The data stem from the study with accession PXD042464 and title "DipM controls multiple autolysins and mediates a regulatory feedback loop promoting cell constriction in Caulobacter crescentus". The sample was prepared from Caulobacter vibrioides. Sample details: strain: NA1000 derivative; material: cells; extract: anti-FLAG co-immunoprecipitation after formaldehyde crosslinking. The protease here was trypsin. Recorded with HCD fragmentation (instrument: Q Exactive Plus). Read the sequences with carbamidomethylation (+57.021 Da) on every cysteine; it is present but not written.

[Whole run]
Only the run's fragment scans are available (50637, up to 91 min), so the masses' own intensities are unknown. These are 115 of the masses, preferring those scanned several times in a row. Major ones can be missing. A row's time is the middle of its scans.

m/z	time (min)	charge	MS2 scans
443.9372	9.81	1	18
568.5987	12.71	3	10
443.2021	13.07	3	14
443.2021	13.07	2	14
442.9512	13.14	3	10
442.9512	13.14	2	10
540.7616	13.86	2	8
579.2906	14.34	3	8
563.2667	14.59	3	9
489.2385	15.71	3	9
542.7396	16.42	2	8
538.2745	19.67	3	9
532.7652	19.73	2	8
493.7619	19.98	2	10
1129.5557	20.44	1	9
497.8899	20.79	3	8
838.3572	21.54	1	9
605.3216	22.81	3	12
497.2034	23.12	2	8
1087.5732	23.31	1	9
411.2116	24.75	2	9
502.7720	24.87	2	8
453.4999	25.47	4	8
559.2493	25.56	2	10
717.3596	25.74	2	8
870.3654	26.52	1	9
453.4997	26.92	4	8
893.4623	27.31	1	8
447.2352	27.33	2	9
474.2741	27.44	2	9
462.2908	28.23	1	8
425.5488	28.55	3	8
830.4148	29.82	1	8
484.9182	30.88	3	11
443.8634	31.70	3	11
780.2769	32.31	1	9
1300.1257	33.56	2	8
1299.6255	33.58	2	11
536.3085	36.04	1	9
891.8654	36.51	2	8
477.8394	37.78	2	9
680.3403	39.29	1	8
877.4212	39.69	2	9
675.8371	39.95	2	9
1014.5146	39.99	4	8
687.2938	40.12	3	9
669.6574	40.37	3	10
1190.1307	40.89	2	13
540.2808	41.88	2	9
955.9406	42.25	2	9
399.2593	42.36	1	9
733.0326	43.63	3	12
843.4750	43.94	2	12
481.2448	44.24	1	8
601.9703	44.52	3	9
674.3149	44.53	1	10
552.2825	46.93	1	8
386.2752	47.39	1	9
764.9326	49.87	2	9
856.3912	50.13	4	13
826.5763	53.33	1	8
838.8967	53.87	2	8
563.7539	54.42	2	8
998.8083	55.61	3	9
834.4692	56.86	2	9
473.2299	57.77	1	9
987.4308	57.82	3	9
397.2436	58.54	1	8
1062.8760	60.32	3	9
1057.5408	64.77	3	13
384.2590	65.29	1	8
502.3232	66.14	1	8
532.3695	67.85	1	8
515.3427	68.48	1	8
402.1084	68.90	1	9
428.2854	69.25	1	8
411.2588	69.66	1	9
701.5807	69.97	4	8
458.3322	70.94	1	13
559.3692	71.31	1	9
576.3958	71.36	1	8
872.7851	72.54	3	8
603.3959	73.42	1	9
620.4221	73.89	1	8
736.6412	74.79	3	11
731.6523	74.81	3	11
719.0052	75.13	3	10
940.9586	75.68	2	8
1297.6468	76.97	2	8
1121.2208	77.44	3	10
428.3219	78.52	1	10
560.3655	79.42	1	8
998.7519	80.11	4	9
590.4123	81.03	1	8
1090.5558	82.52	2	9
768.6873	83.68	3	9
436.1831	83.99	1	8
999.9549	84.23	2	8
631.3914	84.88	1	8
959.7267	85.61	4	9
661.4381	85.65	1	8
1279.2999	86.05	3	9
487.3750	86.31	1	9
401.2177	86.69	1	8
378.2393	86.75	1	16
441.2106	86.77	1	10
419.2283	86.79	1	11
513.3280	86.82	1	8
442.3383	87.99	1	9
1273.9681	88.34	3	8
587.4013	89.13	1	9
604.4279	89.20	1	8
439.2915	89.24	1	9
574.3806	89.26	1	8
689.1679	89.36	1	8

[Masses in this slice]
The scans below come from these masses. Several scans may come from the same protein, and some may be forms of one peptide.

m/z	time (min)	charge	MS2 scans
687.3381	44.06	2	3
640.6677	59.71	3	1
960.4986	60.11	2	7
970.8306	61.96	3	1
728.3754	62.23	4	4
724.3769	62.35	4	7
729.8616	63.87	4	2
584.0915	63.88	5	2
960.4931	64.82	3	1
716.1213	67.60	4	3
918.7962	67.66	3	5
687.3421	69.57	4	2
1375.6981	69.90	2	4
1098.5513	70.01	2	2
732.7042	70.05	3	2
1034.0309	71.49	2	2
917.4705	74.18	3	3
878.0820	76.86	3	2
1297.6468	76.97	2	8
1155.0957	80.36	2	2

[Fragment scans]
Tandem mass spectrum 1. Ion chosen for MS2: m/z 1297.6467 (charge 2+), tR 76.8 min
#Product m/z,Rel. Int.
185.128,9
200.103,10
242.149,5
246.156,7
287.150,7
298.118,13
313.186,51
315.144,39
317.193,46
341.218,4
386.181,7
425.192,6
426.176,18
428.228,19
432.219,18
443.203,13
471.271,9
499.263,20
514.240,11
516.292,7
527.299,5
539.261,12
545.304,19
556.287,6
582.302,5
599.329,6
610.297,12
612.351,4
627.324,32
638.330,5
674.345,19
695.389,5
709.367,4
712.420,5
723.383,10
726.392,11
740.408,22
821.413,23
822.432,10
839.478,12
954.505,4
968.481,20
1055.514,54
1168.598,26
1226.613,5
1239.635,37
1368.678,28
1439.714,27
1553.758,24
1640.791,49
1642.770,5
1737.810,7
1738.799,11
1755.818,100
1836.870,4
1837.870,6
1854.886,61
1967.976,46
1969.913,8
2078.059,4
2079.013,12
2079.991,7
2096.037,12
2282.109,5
Call: IAQWQLVDSNAEALSFFELDAAR - firm
Peak identities:
- 185.13: b2
- 200.10: internal AQ
- 242.15: internal QL
- 246.16: y2
- 287.15: internal QW-28
- 313.19: b3
- 315.14: internal QW
- 317.19: y3
- 341.22: internal QLV
- 386.18: internal AQW
- 428.23: internal WQL
- 432.22: y4
- 443.20: internal QWQ
- 471.27: a4
- 499.26: b4
- 514.24: internal AQWQ
- 527.30: internal WQLV
- 545.30: y5
- 556.29: internal QWQL
- 599.33: a5
- 610.30: b5-17
- 627.32: b5
- 674.35: y6
- 723.38: b6-17
- 740.41: b6
- 821.41: y7
- 839.48: b7
- 954.51: b8
- 968.48: y8
- 1055.51: y9
- 1168.60: y10
- 1226.61: b11
- 1239.64: y11
- 1368.68: y12
- 1439.71: y13
- 1553.76: y14
- 1640.79: y15
- 1737.81: y16-18
- 1738.80: y16-17
- 1755.82: y16
- 1836.87: y17-18
- 1837.87: y17-17
- 1854.89: y17
- 1967.98: y18
- 2079.01: y19-17
- 2096.04: y19
- 2282.11: y20

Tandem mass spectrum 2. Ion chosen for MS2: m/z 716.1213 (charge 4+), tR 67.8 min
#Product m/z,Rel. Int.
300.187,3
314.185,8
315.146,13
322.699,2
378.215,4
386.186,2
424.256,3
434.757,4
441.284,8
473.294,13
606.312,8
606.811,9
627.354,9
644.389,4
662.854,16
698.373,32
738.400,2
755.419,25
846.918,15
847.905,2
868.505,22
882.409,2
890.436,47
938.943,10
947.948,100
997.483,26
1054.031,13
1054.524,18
Call: KIAQWQLVDSN[Ammonia-loss]AEALSFFELDAARR - tentative
Peak identities:
- 314.19: b5^2
- 315.15: internal QW
- 378.22: b6^2
- 386.19: internal AQW
- 424.26: b4-17
- 434.76: b7^2
- 441.28: b4
- 473.29: y4
- 606.31: y10^2
- 606.81: y10^2 M+1
- 627.35: b5
- 662.85: y11^2
- 698.37: y12^2
- 738.40: b6-17
- 755.42: b6
- 846.92: y15^2
- 868.51: b7
- 890.44: y16^2
- 938.94: y17-18^2
- 947.95: y17^2
- 997.48: y18^2
- 1054.03: y19^2
- 1054.52: y19^2 M+1

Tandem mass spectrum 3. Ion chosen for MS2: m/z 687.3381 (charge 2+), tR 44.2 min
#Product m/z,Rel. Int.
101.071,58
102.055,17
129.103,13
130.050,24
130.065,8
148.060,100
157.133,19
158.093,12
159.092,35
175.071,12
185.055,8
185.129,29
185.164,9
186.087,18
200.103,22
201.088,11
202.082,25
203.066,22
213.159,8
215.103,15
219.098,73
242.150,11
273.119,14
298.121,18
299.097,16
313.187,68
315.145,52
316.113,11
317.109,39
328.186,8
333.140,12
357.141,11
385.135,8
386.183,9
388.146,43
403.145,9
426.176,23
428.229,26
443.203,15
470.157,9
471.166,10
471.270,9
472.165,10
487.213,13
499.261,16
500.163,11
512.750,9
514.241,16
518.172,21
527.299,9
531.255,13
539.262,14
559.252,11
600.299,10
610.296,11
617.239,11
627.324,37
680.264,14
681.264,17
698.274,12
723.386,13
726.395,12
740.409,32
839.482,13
Against scan 1, this peptide measures about 1220.62 Da lighter. The peaks in common include scan 1's b2, b3, b4, b5, b6 and b7. Moved by the same mass: scan 1's y12 to 148.06 (y1 here), y13 to 219.10 (y2 here), y14 to 333.14 (y3 here).
Call: IAQWQLVDSNAE - firm
Peak identities:
- 101.07: immonium Q
- 102.06: immonium E
- 130.05: y1-18
- 148.06: y1
- 157.13: a2
- 158.09: internal NA-28
- 159.09: immonium W
- 175.07: internal DS-28
- 185.06: internal DS-18
- 185.13: b2
- 185.16: internal LV-28
- 186.09: internal NA
- 200.10: internal AQ
- 201.09: y2-18
- 202.08: internal SN
- 203.07: internal DS
- 213.16: internal LV
- 215.10: internal VD
- 219.10: y2
- 242.15: internal QL
- 273.12: internal SNA
- 299.10: internal DSN-18
- 313.19: b3
- 315.15: internal QW
- 316.11: y3-17
- 317.11: internal DSN
- 328.19: internal LVD
- 333.14: y3
- 386.18: internal AQW
- 388.15: internal DSNA
- 403.15: y4-17
- 428.23: internal WQL
- 443.20: internal QWQ
- 471.27: a4
- 499.26: b4
- 514.24: internal AQWQ
- 518.17: y5-17
- 527.30: internal WQLV
- 610.30: b5-17
- 617.24: y6-17
- 627.32: b5
- 723.39: b6-17
- 740.41: b6
- 839.48: b7

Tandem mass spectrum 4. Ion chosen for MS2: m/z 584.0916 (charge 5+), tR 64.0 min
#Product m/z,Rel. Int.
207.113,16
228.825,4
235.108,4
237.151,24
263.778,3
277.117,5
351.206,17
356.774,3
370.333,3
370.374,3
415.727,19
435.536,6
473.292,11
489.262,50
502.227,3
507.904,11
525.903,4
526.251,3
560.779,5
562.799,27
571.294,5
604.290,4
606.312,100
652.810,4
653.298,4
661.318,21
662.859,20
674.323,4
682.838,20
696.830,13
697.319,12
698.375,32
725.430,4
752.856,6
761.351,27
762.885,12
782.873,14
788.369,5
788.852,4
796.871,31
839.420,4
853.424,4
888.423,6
Call: KIAQWQLVDSNAEALSFFELDAARR plus a calcium ion in place of two protons (+37.947 Da), site not determined - good
Peak identities:
- 207.11: internal SF-28
- 235.11: internal SF
- 237.15: y4^2
- 277.12: internal FE
- 351.21: y6^2
- 415.73: y7^2
- 473.29: y4
- 489.26: y8^2
- 560.78: b9^2
- 562.80: y9^2
- 571.29: y5-17
- 604.29: b10^2
- 606.31: y10^2
- 652.81: b11-17^2
- 661.32: b11^2
- 662.86: y11^2
- 696.83: b12^2
- 698.38: y12^2
- 761.35: b13^2
- 762.89: y13^2
- 788.37: b14-17^2
- 796.87: b14^2
- 853.42: b15^2
- 888.42: b16-17^2

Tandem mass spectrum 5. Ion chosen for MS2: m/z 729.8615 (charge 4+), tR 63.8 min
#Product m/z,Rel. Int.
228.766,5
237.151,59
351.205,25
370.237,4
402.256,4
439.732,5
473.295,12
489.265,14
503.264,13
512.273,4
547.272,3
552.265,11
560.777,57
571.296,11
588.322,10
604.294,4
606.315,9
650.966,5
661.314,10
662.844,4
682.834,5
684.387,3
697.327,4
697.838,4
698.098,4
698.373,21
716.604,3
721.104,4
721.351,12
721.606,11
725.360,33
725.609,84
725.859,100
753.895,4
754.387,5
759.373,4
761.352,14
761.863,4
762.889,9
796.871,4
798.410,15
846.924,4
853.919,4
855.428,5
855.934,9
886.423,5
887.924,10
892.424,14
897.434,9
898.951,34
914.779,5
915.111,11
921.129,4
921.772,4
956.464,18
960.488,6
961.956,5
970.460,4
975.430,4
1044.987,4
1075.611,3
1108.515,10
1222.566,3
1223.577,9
The same neutral mass as scan 4, at another charge and at about the same time. Recurring here: scan 4's y4, y4^2, y6^2, y8^2, y10^2, y11^2, y12^2 and y13^2.
Call: KIAQWQLVDSNAEALSFFELDAARR + a calcium ion in place of two protons (+37.947 Da) (site open) - good
Peak identities:
- 237.15: y4^2
- 351.21: y6^2
- 402.26: y3
- 473.30: y4
- 489.27: y8^2
- 552.27: b9-17^2
- 560.78: b9^2
- 571.30: y5-17
- 588.32: y5
- 604.29: b10^2
- 606.32: y10^2
- 661.31: b11^2
- 662.84: y11^2
- 684.39: y6-17
- 697.84: y24^4
- 698.37: y12^2
- 721.35: y19^3
- 725.36: precursor-18^4
- 725.61: precursor-17^4
- 725.86: precursor-17^4 M+1
- 753.90: y13-18^2
- 754.39: y13-17^2
- 761.35: b13^2
- 762.89: y13^2
- 796.87: b14^2
- 798.41: y14^2
- 846.92: y15-17^2
- 855.43: y15^2
- 855.93: y15^2 M+1
- 887.92: b16-18^2
- 892.42: y23^3
- 898.95: y16^2
- 914.78: b24^3
- 915.11: b24^3 M+1
- 960.49: y8-17
- 961.96: b17-17^2
- 970.46: b17^2
- 975.43: y17^2
- 1108.52: b19^2
- 1222.57: b21^2

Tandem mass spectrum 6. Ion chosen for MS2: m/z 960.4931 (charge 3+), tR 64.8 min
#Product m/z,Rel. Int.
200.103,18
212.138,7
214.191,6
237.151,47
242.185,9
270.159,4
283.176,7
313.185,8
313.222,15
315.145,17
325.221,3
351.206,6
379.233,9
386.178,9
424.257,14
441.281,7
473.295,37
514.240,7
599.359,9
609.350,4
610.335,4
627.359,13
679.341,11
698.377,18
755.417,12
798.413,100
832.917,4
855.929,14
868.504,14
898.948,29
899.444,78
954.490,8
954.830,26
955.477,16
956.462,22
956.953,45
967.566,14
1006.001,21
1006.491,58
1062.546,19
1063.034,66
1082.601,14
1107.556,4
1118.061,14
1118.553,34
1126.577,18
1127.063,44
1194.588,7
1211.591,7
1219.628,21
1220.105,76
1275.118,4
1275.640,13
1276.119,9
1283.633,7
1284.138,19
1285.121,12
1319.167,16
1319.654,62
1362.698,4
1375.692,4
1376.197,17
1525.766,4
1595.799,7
Relative to scan 5, this peptide measures about 36.96 Da lighter. The peaks in common include that scan's y4, y4^2, y6^2, y12^2 and y14^2. Moved by the same mass, divided by the ion's charge: scan 5's y17^2 to 956.95.
Call: KIAQWQLVDSN[Deamidated]AEALSFFELDAARR - firm
Peak identities:
- 200.10: internal AQ
- 212.14: b4-18^2
- 214.19: a2
- 237.15: y4^2
- 242.19: b2
- 313.19: internal IAQ
- 313.22: b3
- 315.15: internal QW
- 351.21: y6^2
- 424.26: b4-17
- 441.28: b4
- 473.30: y4
- 514.24: internal AQWQ
- 609.35: b5-18
- 610.34: b5-17
- 627.36: b5
- 698.38: y12^2
- 755.42: b6
- 798.41: y14^2
- 855.93: y15^2
- 868.50: b7
- 899.44: y16^2
- 954.49: precursor-18^3
- 954.83: precursor-17^3
- 956.95: y17^2
- 967.57: b8
- 1006.49: y18^2
- 1063.03: y19^2
- 1082.60: b9
- 1107.56: y9-17
- 1118.06: y20-18^2
- 1118.55: y20-17^2
- 1127.06: y20^2
- 1194.59: y10-17
- 1211.59: y21-17^2
- 1220.11: y21^2
- 1275.12: b23^2
- 1275.64: y22-17^2
- 1284.14: y22^2
- 1319.65: y23^2
- 1376.20: y24^2
- 1595.80: y14

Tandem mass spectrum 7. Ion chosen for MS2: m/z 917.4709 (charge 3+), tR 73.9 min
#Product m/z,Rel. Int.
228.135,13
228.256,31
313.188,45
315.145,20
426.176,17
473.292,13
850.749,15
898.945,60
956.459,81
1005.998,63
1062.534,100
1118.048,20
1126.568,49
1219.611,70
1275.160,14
Compared with scan 6, the neutral mass is about 129.07 Da lighter. Recurring here: scan 6's y4. Shifted by that mass, divided by the ion's charge: scan 6's y20^2 to 1062.53 (y19^2 here), y22^2 to 1219.61 (y21^2 here).
Call: IAQWQLVDSNAEALSFFELDAARR - good
Peak identities:
- 313.19: b3
- 315.15: internal QW
- 473.29: y4
- 898.95: y16^2
- 956.46: y17^2
- 1006.00: y18^2
- 1062.53: y19^2
- 1118.05: y20-17^2
- 1126.57: y20^2
- 1219.61: y21^2

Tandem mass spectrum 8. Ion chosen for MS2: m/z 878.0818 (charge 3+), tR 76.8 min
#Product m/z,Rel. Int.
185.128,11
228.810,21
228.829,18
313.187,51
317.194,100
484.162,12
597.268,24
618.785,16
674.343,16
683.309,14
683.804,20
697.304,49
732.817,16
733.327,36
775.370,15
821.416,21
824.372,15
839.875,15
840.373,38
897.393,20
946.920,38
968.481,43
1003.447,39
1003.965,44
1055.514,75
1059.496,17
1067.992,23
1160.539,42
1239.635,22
Compared with scan 1, this peptide measures about 37.94 Da heavier. Recurring here: that scan's b2, b3, y3, y6, y7, y8, y9 and y11.
Call: IAQWQLVDSNAEALSFFELDAAR with a calcium ion in place of two protons (+37.947 Da); the site is not settled - good
Peak identities:
- 185.13: b2
- 313.19: b3
- 317.19: y3
- 674.34: y6
- 821.42: y7
- 839.88: y15^2
- 897.39: y16^2
- 946.92: y17^2
- 968.48: y8
- 1055.51: y9
- 1160.54: y20^2
- 1239.64: y11

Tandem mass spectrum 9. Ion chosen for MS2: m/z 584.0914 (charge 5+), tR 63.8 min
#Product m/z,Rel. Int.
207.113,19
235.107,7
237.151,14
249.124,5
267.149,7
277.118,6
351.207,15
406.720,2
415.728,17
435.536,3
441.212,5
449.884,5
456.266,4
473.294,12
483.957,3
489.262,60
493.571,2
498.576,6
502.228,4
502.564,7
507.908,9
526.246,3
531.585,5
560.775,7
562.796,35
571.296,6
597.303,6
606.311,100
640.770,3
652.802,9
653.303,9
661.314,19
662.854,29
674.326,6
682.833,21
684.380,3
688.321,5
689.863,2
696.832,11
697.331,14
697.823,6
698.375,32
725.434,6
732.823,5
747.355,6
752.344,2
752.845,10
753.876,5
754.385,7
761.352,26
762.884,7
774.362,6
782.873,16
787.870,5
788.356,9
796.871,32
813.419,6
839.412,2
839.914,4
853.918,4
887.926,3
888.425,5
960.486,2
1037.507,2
Call: KIAQWQLVDSNAEALSFFELDAARR, carrying a calcium ion in place of two protons (+37.947 Da) at an undetermined site - tentative
Peak identities:
- 207.11: internal SF-28
- 235.11: internal SF
- 237.15: y4^2
- 249.12: internal FE-28
- 277.12: internal FE
- 351.21: y6^2
- 406.72: y7-18^2
- 415.73: y7^2
- 456.27: y4-17
- 473.29: y4
- 489.26: y8^2
- 560.78: b9^2
- 562.80: y9^2
- 571.30: y5-17
- 597.30: y10-18^2
- 606.31: y10^2
- 652.80: b11-17^2
- 653.30: b11-17^2 M+1
- 661.31: b11^2
- 662.85: y11^2
- 684.38: y6-17
- 688.32: b12-17^2
- 689.86: y12-17^2
- 696.83: b12^2
- 697.33: b12^2 M+1
- 698.38: y12^2
- 752.34: b13-18^2
- 752.85: b13-17^2
- 754.39: y13-17^2
- 761.35: b13^2
- 787.87: b14-18^2
- 788.36: b14-17^2
- 796.87: b14^2
- 813.42: y7-17
- 887.93: b16-18^2
- 888.43: b16-17^2
- 960.49: y8-17

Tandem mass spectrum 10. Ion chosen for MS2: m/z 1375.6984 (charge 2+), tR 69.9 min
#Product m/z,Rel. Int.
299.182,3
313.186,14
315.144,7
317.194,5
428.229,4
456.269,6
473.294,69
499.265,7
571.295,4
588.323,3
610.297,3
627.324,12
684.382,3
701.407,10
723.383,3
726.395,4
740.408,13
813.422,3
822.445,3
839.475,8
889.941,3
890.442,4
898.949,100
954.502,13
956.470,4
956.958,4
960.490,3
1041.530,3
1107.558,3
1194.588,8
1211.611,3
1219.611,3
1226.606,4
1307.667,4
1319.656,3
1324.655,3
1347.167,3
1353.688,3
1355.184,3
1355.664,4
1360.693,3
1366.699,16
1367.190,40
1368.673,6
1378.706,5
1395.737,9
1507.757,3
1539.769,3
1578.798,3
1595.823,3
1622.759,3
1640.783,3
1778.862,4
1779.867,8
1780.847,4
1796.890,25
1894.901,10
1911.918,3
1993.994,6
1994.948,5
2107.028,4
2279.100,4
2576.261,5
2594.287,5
Same neutral mass as scan 7, at another charge, but 4 min earlier. Shared peaks include that scan's b3, y4, y16^2, y17^2 and y21^2.
Call: IAQWQLVDSNAEALSFFELDAARR - firm
Peak identities:
- 299.18: internal AAR
- 313.19: b3
- 315.14: internal QW
- 428.23: internal WQL
- 456.27: y4-17
- 473.29: y4
- 499.27: b4
- 571.30: y5-17
- 588.32: y5
- 610.30: b5-17
- 627.32: b5
- 684.38: y6-17
- 701.41: y6
- 723.38: b6-17
- 740.41: b6
- 813.42: y7-17
- 822.45: b7-17
- 839.48: b7
- 889.94: y16-18^2
- 890.44: y16-17^2
- 898.95: y16^2
- 954.50: b8
- 956.47: y17^2
- 960.49: y8-17
- 1041.53: b9
- 1107.56: y9-17
- 1194.59: y10-17
- 1211.61: y10
- 1219.61: y21^2
- 1226.61: b11
- 1307.67: y11-17
- 1355.66: b12
- 1366.70: precursor-18^2
- 1367.19: precursor-17^2
- 1378.71: y12-17
- 1395.74: y12
- 1507.76: y13-17
- 1539.77: b14
- 1578.80: y14-17
- 1595.82: y14
- 1778.86: y16-18
- 1779.87: y16-17
- 1796.89: y16
- 1894.90: y17-17
- 1911.92: y17
- 2107.03: y19-17
- 2576.26: b23

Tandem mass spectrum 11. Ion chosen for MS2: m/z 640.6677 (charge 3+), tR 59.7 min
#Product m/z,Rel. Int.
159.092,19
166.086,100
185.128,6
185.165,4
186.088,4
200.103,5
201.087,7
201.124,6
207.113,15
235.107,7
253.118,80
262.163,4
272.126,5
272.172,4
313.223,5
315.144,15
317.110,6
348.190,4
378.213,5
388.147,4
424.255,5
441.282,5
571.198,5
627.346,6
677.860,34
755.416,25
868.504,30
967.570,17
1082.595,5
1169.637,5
Compared with scan 6, this peptide measures about 959.48 Da lighter. Recurring here: scan 6's b3, b4, b6, b7, b8 and b9.
Call: KIAQWQLVDSNAEALSF - firm
Peak identities:
- 159.09: immonium W
- 166.09: y1
- 185.13: internal IA
- 186.09: internal NA
- 200.10: internal AQ
- 201.09: internal AE
- 201.12: internal LS
- 235.11: y2-18
- 253.12: y2
- 272.13: internal AEA
- 313.22: b3
- 315.14: internal QW
- 317.11: internal DSN
- 348.19: y3-18
- 378.21: b6^2
- 388.15: internal DSNA
- 424.26: b4-17
- 441.28: b4
- 677.86: b12^2
- 755.42: b6
- 868.50: b7
- 967.57: b8
- 1082.60: b9
- 1169.64: b10

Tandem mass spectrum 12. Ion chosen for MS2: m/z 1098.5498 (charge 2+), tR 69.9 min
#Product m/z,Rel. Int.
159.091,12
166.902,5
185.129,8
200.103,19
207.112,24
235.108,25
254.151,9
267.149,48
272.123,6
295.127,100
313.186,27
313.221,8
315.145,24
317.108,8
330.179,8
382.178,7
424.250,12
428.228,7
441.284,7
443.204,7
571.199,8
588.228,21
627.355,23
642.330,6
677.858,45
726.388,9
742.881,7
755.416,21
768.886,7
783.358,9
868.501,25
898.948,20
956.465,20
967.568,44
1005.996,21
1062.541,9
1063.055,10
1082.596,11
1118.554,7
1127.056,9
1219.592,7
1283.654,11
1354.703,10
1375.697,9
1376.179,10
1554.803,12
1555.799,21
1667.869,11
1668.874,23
Against scan 11, the neutral mass is about 276.10 Da heavier. Shared peaks include that scan's b3, b4, b6, b7, b8, b9 and b12^2.
Call: KIAQWQLVDSNAEALSFFE - firm
Peak identities:
- 159.09: immonium W
- 185.13: internal IA
- 200.10: internal AQ
- 207.11: internal SF-28
- 235.11: internal SF
- 272.12: internal AEA
- 295.13: y2
- 313.19: internal IAQ
- 313.22: b3
- 315.15: internal QW
- 317.11: internal DSN
- 424.25: b4-17
- 428.23: internal WQL
- 441.28: b4
- 443.20: internal QWQ
- 627.36: b5
- 642.33: b11^2
- 677.86: b12^2
- 755.42: b6
- 768.89: b14-18^2
- 868.50: b7
- 967.57: b8
- 1082.60: b9
- 1283.65: b11
- 1354.70: b12
- 1554.80: b14
- 1555.80: b14 M+1
- 1667.87: b15

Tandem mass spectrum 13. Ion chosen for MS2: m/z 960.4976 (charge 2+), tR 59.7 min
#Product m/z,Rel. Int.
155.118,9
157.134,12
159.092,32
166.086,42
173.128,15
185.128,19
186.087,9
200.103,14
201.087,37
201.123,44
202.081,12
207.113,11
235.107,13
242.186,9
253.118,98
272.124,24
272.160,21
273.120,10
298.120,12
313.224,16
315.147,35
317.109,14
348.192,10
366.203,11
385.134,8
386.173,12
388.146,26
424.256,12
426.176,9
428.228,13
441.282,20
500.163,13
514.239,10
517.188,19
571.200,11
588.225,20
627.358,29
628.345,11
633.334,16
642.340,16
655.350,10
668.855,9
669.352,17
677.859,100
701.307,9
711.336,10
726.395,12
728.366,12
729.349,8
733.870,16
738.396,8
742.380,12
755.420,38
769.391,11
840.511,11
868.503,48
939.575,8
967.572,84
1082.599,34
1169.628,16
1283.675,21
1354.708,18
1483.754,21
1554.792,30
Same neutral mass as scan 11, in a different charge state and at about the same time. Recurring here: scan 11's b6, b7, b8, b9, b10, b12^2, y1 and y2.
Call: KIAQWQLVDSNAEALSF - firm
Peak identities:
- 157.13: internal IA-28
- 159.09: immonium W
- 166.09: y1
- 173.13: internal LS-28
- 185.13: internal IA
- 186.09: internal NA
- 200.10: internal AQ
- 201.09: internal AE
- 201.12: internal LS
- 202.08: internal SN
- 235.11: y2-18
- 242.19: b2
- 253.12: y2
- 272.12: internal AEA
- 272.16: internal ALS
- 273.12: internal SNA
- 313.22: b3
- 315.15: internal QW
- 317.11: internal DSN
- 348.19: y3-18
- 366.20: y3
- 388.15: internal DSNA
- 424.26: b4-17
- 428.23: internal WQL
- 441.28: b4
- 514.24: internal AQWQ
- 627.36: b5
- 633.33: b11-18^2
- 642.34: b11^2
- 668.86: b12-18^2
- 669.35: b12-17^2
- 677.86: b12^2
- 733.87: b13-17^2
- 738.40: b6-17
- 742.38: b13^2
- 755.42: b6
- 769.39: b14-17^2
- 840.51: a7
- 868.50: b7
- 939.58: a8
- 967.57: b8
- 1082.60: b9
- 1169.63: b10
- 1283.68: b11
- 1354.71: b12
- 1483.75: b13
- 1554.79: b14

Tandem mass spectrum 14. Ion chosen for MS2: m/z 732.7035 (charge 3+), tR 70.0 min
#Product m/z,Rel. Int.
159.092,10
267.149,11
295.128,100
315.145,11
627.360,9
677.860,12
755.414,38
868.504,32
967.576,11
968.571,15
The same neutral mass as scan 12, at another charge and at about the same time. Recurring here: that scan's b5, b6, b7, b8, b12^2 and y2.
Call: KIAQWQLVDSNAEALSFFE - good
Peak identities:
- 159.09: immonium W
- 295.13: y2
- 315.15: internal QW
- 627.36: b5
- 677.86: b12^2
- 755.41: b6
- 868.50: b7
- 967.58: b8

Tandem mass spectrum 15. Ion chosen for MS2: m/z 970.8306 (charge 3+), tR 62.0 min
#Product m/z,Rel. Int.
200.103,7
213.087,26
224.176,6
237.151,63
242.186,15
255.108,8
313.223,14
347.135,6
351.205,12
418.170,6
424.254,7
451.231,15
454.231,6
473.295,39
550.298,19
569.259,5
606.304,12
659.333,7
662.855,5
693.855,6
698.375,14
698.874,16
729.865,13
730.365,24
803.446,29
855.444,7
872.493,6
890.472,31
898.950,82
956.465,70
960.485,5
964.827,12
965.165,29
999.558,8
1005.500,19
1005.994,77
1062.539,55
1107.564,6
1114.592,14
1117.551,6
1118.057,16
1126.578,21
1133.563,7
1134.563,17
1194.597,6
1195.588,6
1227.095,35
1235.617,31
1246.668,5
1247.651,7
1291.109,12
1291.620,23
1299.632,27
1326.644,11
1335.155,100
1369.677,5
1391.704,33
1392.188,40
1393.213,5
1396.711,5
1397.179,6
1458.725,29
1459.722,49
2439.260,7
Compared with scan 5, this peptide measures about 5.95 Da lighter. The peaks in common include scan 5's y4, y4^2, y6^2, y11^2, y12^2 and y16^2.
Call: KIAQW[Dioxidation]QLVDSNAEALSFFELDAARR - good
Peak identities:
- 200.10: internal AQ
- 224.18: b2-18
- 237.15: y4^2
- 242.19: b2
- 313.22: b3
- 347.14: internal QW[Dioxidation]
- 351.21: y6^2
- 418.17: internal AQW[Dioxidation]
- 424.25: b4-17
- 473.30: y4
- 662.86: y11^2
- 693.86: b12^2
- 698.38: y12^2
- 698.87: y12^2 M+1
- 898.95: y16^2
- 956.47: y17^2
- 960.49: y8-17
- 964.83: precursor-18^3
- 965.17: precursor-17^3
- 999.56: b8
- 1005.99: y18^2
- 1062.54: y19^2
- 1107.56: y9-17
- 1114.59: b9
- 1118.06: y20-17^2
- 1126.58: y20^2
- 1194.60: y10-17
- 1227.10: y21-17^2
- 1291.11: y22-17^2
- 1291.62: y22-17^2 M+1
- 1299.63: y22^2
- 1326.64: y23-17^2
- 1335.16: y23^2
- 1369.68: b12-17
- 1391.70: y24^2

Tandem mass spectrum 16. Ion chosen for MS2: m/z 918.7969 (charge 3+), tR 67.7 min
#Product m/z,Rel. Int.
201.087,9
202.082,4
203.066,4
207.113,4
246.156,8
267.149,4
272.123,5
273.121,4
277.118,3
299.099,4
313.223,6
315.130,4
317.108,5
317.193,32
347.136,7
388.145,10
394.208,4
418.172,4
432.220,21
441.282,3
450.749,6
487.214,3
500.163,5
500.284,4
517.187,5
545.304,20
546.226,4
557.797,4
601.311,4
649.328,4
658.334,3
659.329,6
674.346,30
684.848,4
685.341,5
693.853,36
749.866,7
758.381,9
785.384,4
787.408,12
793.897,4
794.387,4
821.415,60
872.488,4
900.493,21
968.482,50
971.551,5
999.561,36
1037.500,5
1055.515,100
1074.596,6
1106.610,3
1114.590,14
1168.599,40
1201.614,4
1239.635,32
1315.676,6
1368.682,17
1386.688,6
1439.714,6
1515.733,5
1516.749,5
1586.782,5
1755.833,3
Relative to scan 15, this peptide measures about 156.10 Da lighter. Shared peaks include that scan's b3, b8, b9 and b12^2. Shifted by that mass: that scan's y4 to 317.19 (y3 here).
Call: KIAQW[Dioxidation]QLVDSNAEALSFFELDAAR - good
Peak identities:
- 201.09: internal AE
- 202.08: internal SN
- 203.07: internal DS
- 246.16: y2
- 272.12: internal AEA
- 273.12: internal SNA
- 277.12: internal FE
- 299.10: internal DSN-18
- 313.22: b3
- 315.13: internal NAE
- 317.11: internal DSN
- 317.19: y3
- 347.14: internal QW[Dioxidation]
- 388.15: internal DSNA
- 394.21: b6^2
- 418.17: internal AQW[Dioxidation]
- 432.22: y4
- 441.28: b4
- 450.75: b7^2
- 500.28: b8^2
- 545.30: y5
- 546.23: internal AQW[Dioxidation]Q
- 557.80: b9^2
- 601.31: b10^2
- 649.33: b11-18^2
- 658.33: b11^2
- 674.35: y6
- 684.85: y12^2
- 685.34: b12-17^2
- 693.85: b12^2
- 749.87: b13-17^2
- 758.38: b13^2
- 785.38: b14-17^2
- 787.41: b6
- 793.90: b14^2
- 821.42: y7
- 900.49: b7
- 968.48: y8
- 999.56: b8
- 1037.50: y9-18
- 1055.52: y9
- 1114.59: b9
- 1168.60: y10
- 1201.61: b10
- 1239.64: y11
- 1368.68: y12
- 1386.69: b12
- 1439.71: y13
- 1515.73: b13
- 1516.75: b13 M+1
- 1586.78: b14

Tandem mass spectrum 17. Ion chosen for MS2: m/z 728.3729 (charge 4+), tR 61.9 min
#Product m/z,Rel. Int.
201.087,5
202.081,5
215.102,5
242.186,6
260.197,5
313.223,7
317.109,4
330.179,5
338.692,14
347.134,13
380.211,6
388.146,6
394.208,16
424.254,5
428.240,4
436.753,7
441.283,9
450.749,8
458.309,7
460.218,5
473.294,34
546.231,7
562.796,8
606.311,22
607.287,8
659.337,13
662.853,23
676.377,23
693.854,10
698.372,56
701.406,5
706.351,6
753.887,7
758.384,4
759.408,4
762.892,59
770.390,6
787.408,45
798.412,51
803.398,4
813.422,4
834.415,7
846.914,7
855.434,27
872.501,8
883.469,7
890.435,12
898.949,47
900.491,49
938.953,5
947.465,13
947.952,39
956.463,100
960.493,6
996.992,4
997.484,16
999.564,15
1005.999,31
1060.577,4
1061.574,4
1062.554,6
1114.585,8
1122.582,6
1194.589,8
Same neutral mass as scan 15, at another charge and at about the same time. Shared peaks include scan 15's b9, b12^2, y4, y11^2, y12^2, y16^2, y17^2 and y18^2.
Call: KIAQW[Dioxidation]QLVDSNAEALSFFELDAARR - good
Peak identities:
- 201.09: internal AE
- 202.08: internal SN
- 215.10: internal VD
- 242.19: b2
- 313.22: b3
- 317.11: internal DSN
- 330.18: b5^2
- 347.13: internal QW[Dioxidation]
- 388.15: internal DSNA
- 394.21: b6^2
- 424.25: b4-17
- 441.28: b4
- 450.75: b7^2
- 460.22: internal W[Dioxidation]QL
- 473.29: y4
- 546.23: internal AQW[Dioxidation]Q
- 562.80: y9^2
- 606.31: y10^2
- 662.85: y11^2
- 693.85: b12^2
- 698.37: y12^2
- 701.41: y6
- 753.89: y13-18^2
- 762.89: y13^2
- 770.39: b6-17
- 787.41: b6
- 798.41: y14^2
- 813.42: y7-17
- 846.91: y15-17^2
- 855.43: y15^2
- 872.50: a7
- 883.47: b7-17
- 890.44: y23^3
- 898.95: y16^2
- 900.49: b7
- 947.47: y17-18^2
- 947.95: y17-17^2
- 956.46: y17^2
- 960.49: y8-17
- 996.99: y18-18^2
- 997.48: y18-17^2
- 999.56: b8
- 1006.00: y18^2
- 1114.59: b9
- 1194.59: y10-17

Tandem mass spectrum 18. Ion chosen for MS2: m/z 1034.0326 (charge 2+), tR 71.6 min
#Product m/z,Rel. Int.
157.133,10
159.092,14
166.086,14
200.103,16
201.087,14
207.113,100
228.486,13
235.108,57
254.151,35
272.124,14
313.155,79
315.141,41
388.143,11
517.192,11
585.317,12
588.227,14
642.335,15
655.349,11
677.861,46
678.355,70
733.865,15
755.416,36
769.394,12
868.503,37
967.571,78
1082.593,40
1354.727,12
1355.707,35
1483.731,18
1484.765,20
Compared with scan 12, this peptide measures about 129.03 Da lighter. The peaks in common include that scan's b6, b7, b8, b9, b11^2, b12 and b12^2.
Call: KIAQWQLVDSNAEALSFF - firm
Peak identities:
- 159.09: immonium W
- 166.09: y1
- 200.10: internal AQ
- 201.09: internal AE
- 207.11: internal SF-28
- 235.11: internal SF
- 272.12: internal AEA
- 313.16: y2
- 388.14: internal DSNA
- 585.32: b10^2
- 642.34: b11^2
- 677.86: b12^2
- 733.87: b13-17^2
- 755.42: b6
- 769.39: b14-17^2
- 868.50: b7
- 967.57: b8
- 1082.59: b9
- 1354.73: b12
- 1483.73: b13

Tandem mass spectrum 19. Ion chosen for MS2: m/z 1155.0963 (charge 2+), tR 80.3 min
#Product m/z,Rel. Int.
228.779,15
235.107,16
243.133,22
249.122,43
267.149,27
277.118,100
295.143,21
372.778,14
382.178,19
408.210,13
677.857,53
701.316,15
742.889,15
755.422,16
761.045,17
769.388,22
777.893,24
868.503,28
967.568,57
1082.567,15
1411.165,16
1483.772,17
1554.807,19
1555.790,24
Against scan 14, this peptide measures about 113.09 Da heavier. Recurring here: that scan's b6, b7, b8 and b12^2. Moved by the same mass: that scan's y2 to 408.21 (y3 here).
Call: KIAQWQLVDSNAEALSFFEL - good
Peak identities:
- 235.11: internal SF
- 243.13: y2-18
- 249.12: internal FE-28
- 267.15: internal FF-28
- 277.12: internal FE
- 295.14: internal FF
- 382.18: internal SFF
- 408.21: y3
- 677.86: b12^2
- 755.42: b6
- 769.39: b14-17^2
- 777.89: b14^2
- 868.50: b7
- 967.57: b8
- 1483.77: b13
- 1554.81: b14

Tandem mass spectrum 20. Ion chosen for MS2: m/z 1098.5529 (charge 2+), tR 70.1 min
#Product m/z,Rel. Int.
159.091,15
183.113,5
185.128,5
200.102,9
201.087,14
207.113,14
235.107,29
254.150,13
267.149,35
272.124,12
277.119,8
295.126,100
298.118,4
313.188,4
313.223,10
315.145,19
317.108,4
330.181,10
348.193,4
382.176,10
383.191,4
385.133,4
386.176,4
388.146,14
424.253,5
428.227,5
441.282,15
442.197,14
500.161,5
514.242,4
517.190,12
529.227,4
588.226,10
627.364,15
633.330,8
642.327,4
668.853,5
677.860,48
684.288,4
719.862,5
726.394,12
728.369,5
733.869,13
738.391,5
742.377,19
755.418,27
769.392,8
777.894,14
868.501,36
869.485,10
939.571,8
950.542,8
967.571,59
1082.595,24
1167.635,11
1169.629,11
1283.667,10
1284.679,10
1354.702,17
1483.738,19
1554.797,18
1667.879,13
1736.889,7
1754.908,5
Same neutral mass as scan 14, in a different charge state and at about the same time. Recurring here: that scan's b5, b6, b7, b8, b12^2 and y2.
Call: KIAQWQLVDSNAEALSFFE - firm
Peak identities:
- 159.09: immonium W
- 185.13: internal IA
- 200.10: internal AQ
- 201.09: internal AE
- 207.11: internal SF-28
- 235.11: internal SF
- 272.12: internal AEA
- 277.12: y2-18
- 295.13: y2
- 313.19: internal IAQ
- 313.22: b3
- 315.15: internal QW
- 317.11: internal DSN
- 330.18: internal LSF-18
- 348.19: internal LSF
- 382.18: internal SFF
- 388.15: internal DSNA
- 424.25: b4-17
- 428.23: internal WQL
- 441.28: b4
- 442.20: y3
- 514.24: internal AQWQ
- 529.23: y4
- 627.36: b5
- 633.33: b11-18^2
- 668.85: b12-18^2
- 677.86: b12^2
- 733.87: b13-17^2
- 738.39: b6-17
- 742.38: b13^2
- 755.42: b6
- 769.39: b14-17^2
- 777.89: b14^2
- 868.50: b7
- 939.57: a8
- 950.54: b8-17
- 967.57: b8
- 1082.60: b9
- 1169.63: b10
- 1283.67: b11
- 1284.68: b11 M+1
- 1354.70: b12
- 1483.74: b13
- 1554.80: b14
- 1667.88: b15
- 1736.89: b16-18
- 1754.91: b16

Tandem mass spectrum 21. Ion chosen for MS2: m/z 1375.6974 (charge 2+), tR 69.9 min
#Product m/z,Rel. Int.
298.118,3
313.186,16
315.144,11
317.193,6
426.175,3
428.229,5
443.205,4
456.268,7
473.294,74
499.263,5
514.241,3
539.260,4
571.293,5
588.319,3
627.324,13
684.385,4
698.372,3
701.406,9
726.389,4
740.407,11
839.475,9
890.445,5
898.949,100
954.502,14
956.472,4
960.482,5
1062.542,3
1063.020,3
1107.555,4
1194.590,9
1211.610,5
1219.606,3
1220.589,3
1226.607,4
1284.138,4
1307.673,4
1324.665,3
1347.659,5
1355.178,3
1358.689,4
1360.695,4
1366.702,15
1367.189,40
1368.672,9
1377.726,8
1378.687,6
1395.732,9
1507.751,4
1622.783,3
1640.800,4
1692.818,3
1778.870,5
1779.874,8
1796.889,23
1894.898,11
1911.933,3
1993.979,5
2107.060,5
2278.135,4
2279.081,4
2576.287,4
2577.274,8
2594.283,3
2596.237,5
Same precursor as scan 10 and at about the same time. The peaks in common include that scan's y6, y10, y12, y16, y16^2, y17, y17^2 and y21^2.
Call: IAQWQLVDSNAEALSFFELDAARR - firm
Peak identities:
- 313.19: b3
- 315.14: internal QW
- 428.23: internal WQL
- 443.21: internal QWQ
- 456.27: y4-17
- 473.29: y4
- 499.26: b4
- 514.24: internal AQWQ
- 571.29: y5-17
- 588.32: y5
- 627.32: b5
- 684.39: y6-17
- 698.37: y12^2
- 701.41: y6
- 740.41: b6
- 839.48: b7
- 890.45: y16-17^2
- 898.95: y16^2
- 954.50: b8
- 956.47: y17^2
- 960.48: y8-17
- 1062.54: y19^2
- 1107.56: y9-17
- 1194.59: y10-17
- 1211.61: y10
- 1219.61: y21^2
- 1226.61: b11
- 1307.67: y11-17
- 1366.70: precursor-18^2
- 1367.19: precursor-17^2
- 1377.73: y12-18
- 1378.69: y12-17
- 1395.73: y12
- 1507.75: y13-17
- 1692.82: y15-17
- 1778.87: y16-18
- 1779.87: y16-17
- 1796.89: y16
- 1894.90: y17-17
- 1911.93: y17
- 1993.98: y18-17
- 2107.06: y19-17
- 2278.14: b20
- 2576.29: b23
- 2577.27: b23 M+1

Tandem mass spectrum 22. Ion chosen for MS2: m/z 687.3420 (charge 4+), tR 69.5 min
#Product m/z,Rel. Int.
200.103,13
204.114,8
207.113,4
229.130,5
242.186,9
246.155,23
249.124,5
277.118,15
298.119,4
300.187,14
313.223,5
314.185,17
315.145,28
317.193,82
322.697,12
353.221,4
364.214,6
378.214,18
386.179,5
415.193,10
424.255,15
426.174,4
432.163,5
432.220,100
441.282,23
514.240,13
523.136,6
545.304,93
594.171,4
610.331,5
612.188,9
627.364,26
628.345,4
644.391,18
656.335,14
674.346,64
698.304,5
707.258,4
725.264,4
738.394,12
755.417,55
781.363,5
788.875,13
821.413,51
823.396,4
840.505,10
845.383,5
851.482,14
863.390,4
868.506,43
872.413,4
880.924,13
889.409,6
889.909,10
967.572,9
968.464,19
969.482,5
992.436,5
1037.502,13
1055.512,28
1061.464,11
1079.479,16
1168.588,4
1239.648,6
Against scan 16, the neutral mass is about 8.03 Da lighter. The peaks in common include scan 16's y3, y4, y5, y6, y7, y9, y10 and y11.
Call: KIAQWQLVDSNAEALSFFELDAAR with an aluminium ion in place of three protons (+23.958 Da); the site is not settled - good
Peak identities:
- 200.10: internal AQ
- 229.13: y2-17
- 242.19: b2
- 246.16: y2
- 249.12: internal FE-28
- 277.12: internal FE
- 313.22: b3
- 314.19: b5^2
- 315.15: internal QW
- 317.19: y3
- 378.21: b6^2
- 386.18: internal AQW
- 415.19: y4-17
- 424.26: b4-17
- 432.22: y4
- 441.28: b4
- 514.24: internal AQWQ
- 545.30: y5
- 610.33: b5-17
- 627.36: b5
- 656.34: y6-18
- 674.35: y6
- 738.39: b6-17
- 755.42: b6
- 781.36: b14-17^2
- 821.41: y7
- 840.51: a7
- 851.48: b7-17
- 868.51: b7
- 880.92: b16-18^2
- 967.57: b8
- 1037.50: y9-18
- 1055.51: y9
- 1168.59: y10
- 1239.65: y11

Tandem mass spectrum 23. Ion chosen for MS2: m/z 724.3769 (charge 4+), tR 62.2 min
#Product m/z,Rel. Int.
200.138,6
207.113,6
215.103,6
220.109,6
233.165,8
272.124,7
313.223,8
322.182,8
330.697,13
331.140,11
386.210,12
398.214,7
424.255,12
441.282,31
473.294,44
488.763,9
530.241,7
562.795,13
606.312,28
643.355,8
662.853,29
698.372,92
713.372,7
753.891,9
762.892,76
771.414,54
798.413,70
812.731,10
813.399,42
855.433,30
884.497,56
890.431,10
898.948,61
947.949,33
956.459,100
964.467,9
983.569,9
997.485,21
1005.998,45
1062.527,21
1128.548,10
Compared with scan 6, the neutral mass is about 15.02 Da heavier. Shared peaks include scan 6's b3, b4, y4, y12^2 and y14^2.
Call: KIAQW[Oxidation]QLVDSNAEALSFFELDAARR - fair
Peak identities:
- 215.10: internal VD
- 272.12: internal AEA
- 313.22: b3
- 322.18: b5^2
- 331.14: internal QW[Oxidation]
- 386.21: b6^2
- 424.26: b4-17
- 441.28: b4
- 473.29: y4
- 562.80: y9^2
- 606.31: y10^2
- 643.36: b5
- 662.85: y11^2
- 698.37: y12^2
- 753.89: y13-18^2
- 762.89: y13^2
- 771.41: b6
- 798.41: y14^2
- 855.43: y15^2
- 884.50: b7
- 890.43: y16-17^2
- 898.95: y16^2
- 947.95: y17-17^2
- 956.46: y17^2
- 983.57: b8
- 997.49: y18-17^2
- 1006.00: y18^2

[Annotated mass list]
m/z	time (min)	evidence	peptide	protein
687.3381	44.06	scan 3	IAQWQLVDSNAE	sdpA
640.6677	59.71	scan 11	KIAQWQLVDSNAEALSF	sdpA
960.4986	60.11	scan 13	KIAQWQLVDSNAEALSF	sdpA
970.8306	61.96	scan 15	KIAQW[Dioxidation]QLVDSNAEALSFFELDAARR	sdpA
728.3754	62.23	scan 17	KIAQW[Dioxidation]QLVDSNAEALSFFELDAARR	sdpA
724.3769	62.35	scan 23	KIAQW[Oxidation]QLVDSNAEALSFFELDAARR (uncertain)	sdpA, if the peptide is right
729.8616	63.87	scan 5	KIAQWQLVDSNAEALSFFELDAARR, carrying a calcium ion in place of two protons (+37.947 Da) at an undetermined site	sdpA
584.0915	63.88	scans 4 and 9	KIAQWQLVDSNAEALSFFELDAARR and a calcium ion in place of two protons (+37.947 Da), position not fixed by the fragments	sdpA
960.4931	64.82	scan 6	KIAQWQLVDSN[Deamidated]AEALSFFELDAARR	sdpA
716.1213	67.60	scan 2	KIAQWQLVDSN[Ammonia-loss]AEALSFFELDAARR (only a guess)	sdpA, if the peptide is right
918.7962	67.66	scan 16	KIAQW[Dioxidation]QLVDSNAEALSFFELDAAR	sdpA
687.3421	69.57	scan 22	KIAQWQLVDSNAEALSFFELDAAR with an aluminium ion in place of three protons (+23.958 Da) (unlocalised)	sdpA
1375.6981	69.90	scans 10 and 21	IAQWQLVDSNAEALSFFELDAARR	sdpA
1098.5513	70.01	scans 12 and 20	KIAQWQLVDSNAEALSFFE	sdpA
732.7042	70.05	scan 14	KIAQWQLVDSNAEALSFFE	sdpA
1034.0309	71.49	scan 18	KIAQWQLVDSNAEALSFF	sdpA
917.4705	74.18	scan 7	IAQWQLVDSNAEALSFFELDAARR	sdpA
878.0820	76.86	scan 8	IAQWQLVDSNAEALSFFELDAAR with a calcium ion in place of two protons (+37.947 Da); the site is not settled	sdpA
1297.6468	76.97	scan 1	IAQWQLVDSNAEALSFFELDAAR	sdpA
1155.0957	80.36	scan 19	KIAQWQLVDSNAEALSFFEL	sdpA

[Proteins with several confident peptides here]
- Scans 1, 3, 4, 5, 6, 7, 8, 10, 11, 12, 13, 14, 15, 16, 17, 18, 19, 20, 21 and 22: 9 peptides of Soluble lytic murein transglycosylase SdpA (sdpA, A0A0H3C7P1). These scans cover residues 88-112 of its 699 residues. Scans 2, 9 and 23 may belong here too.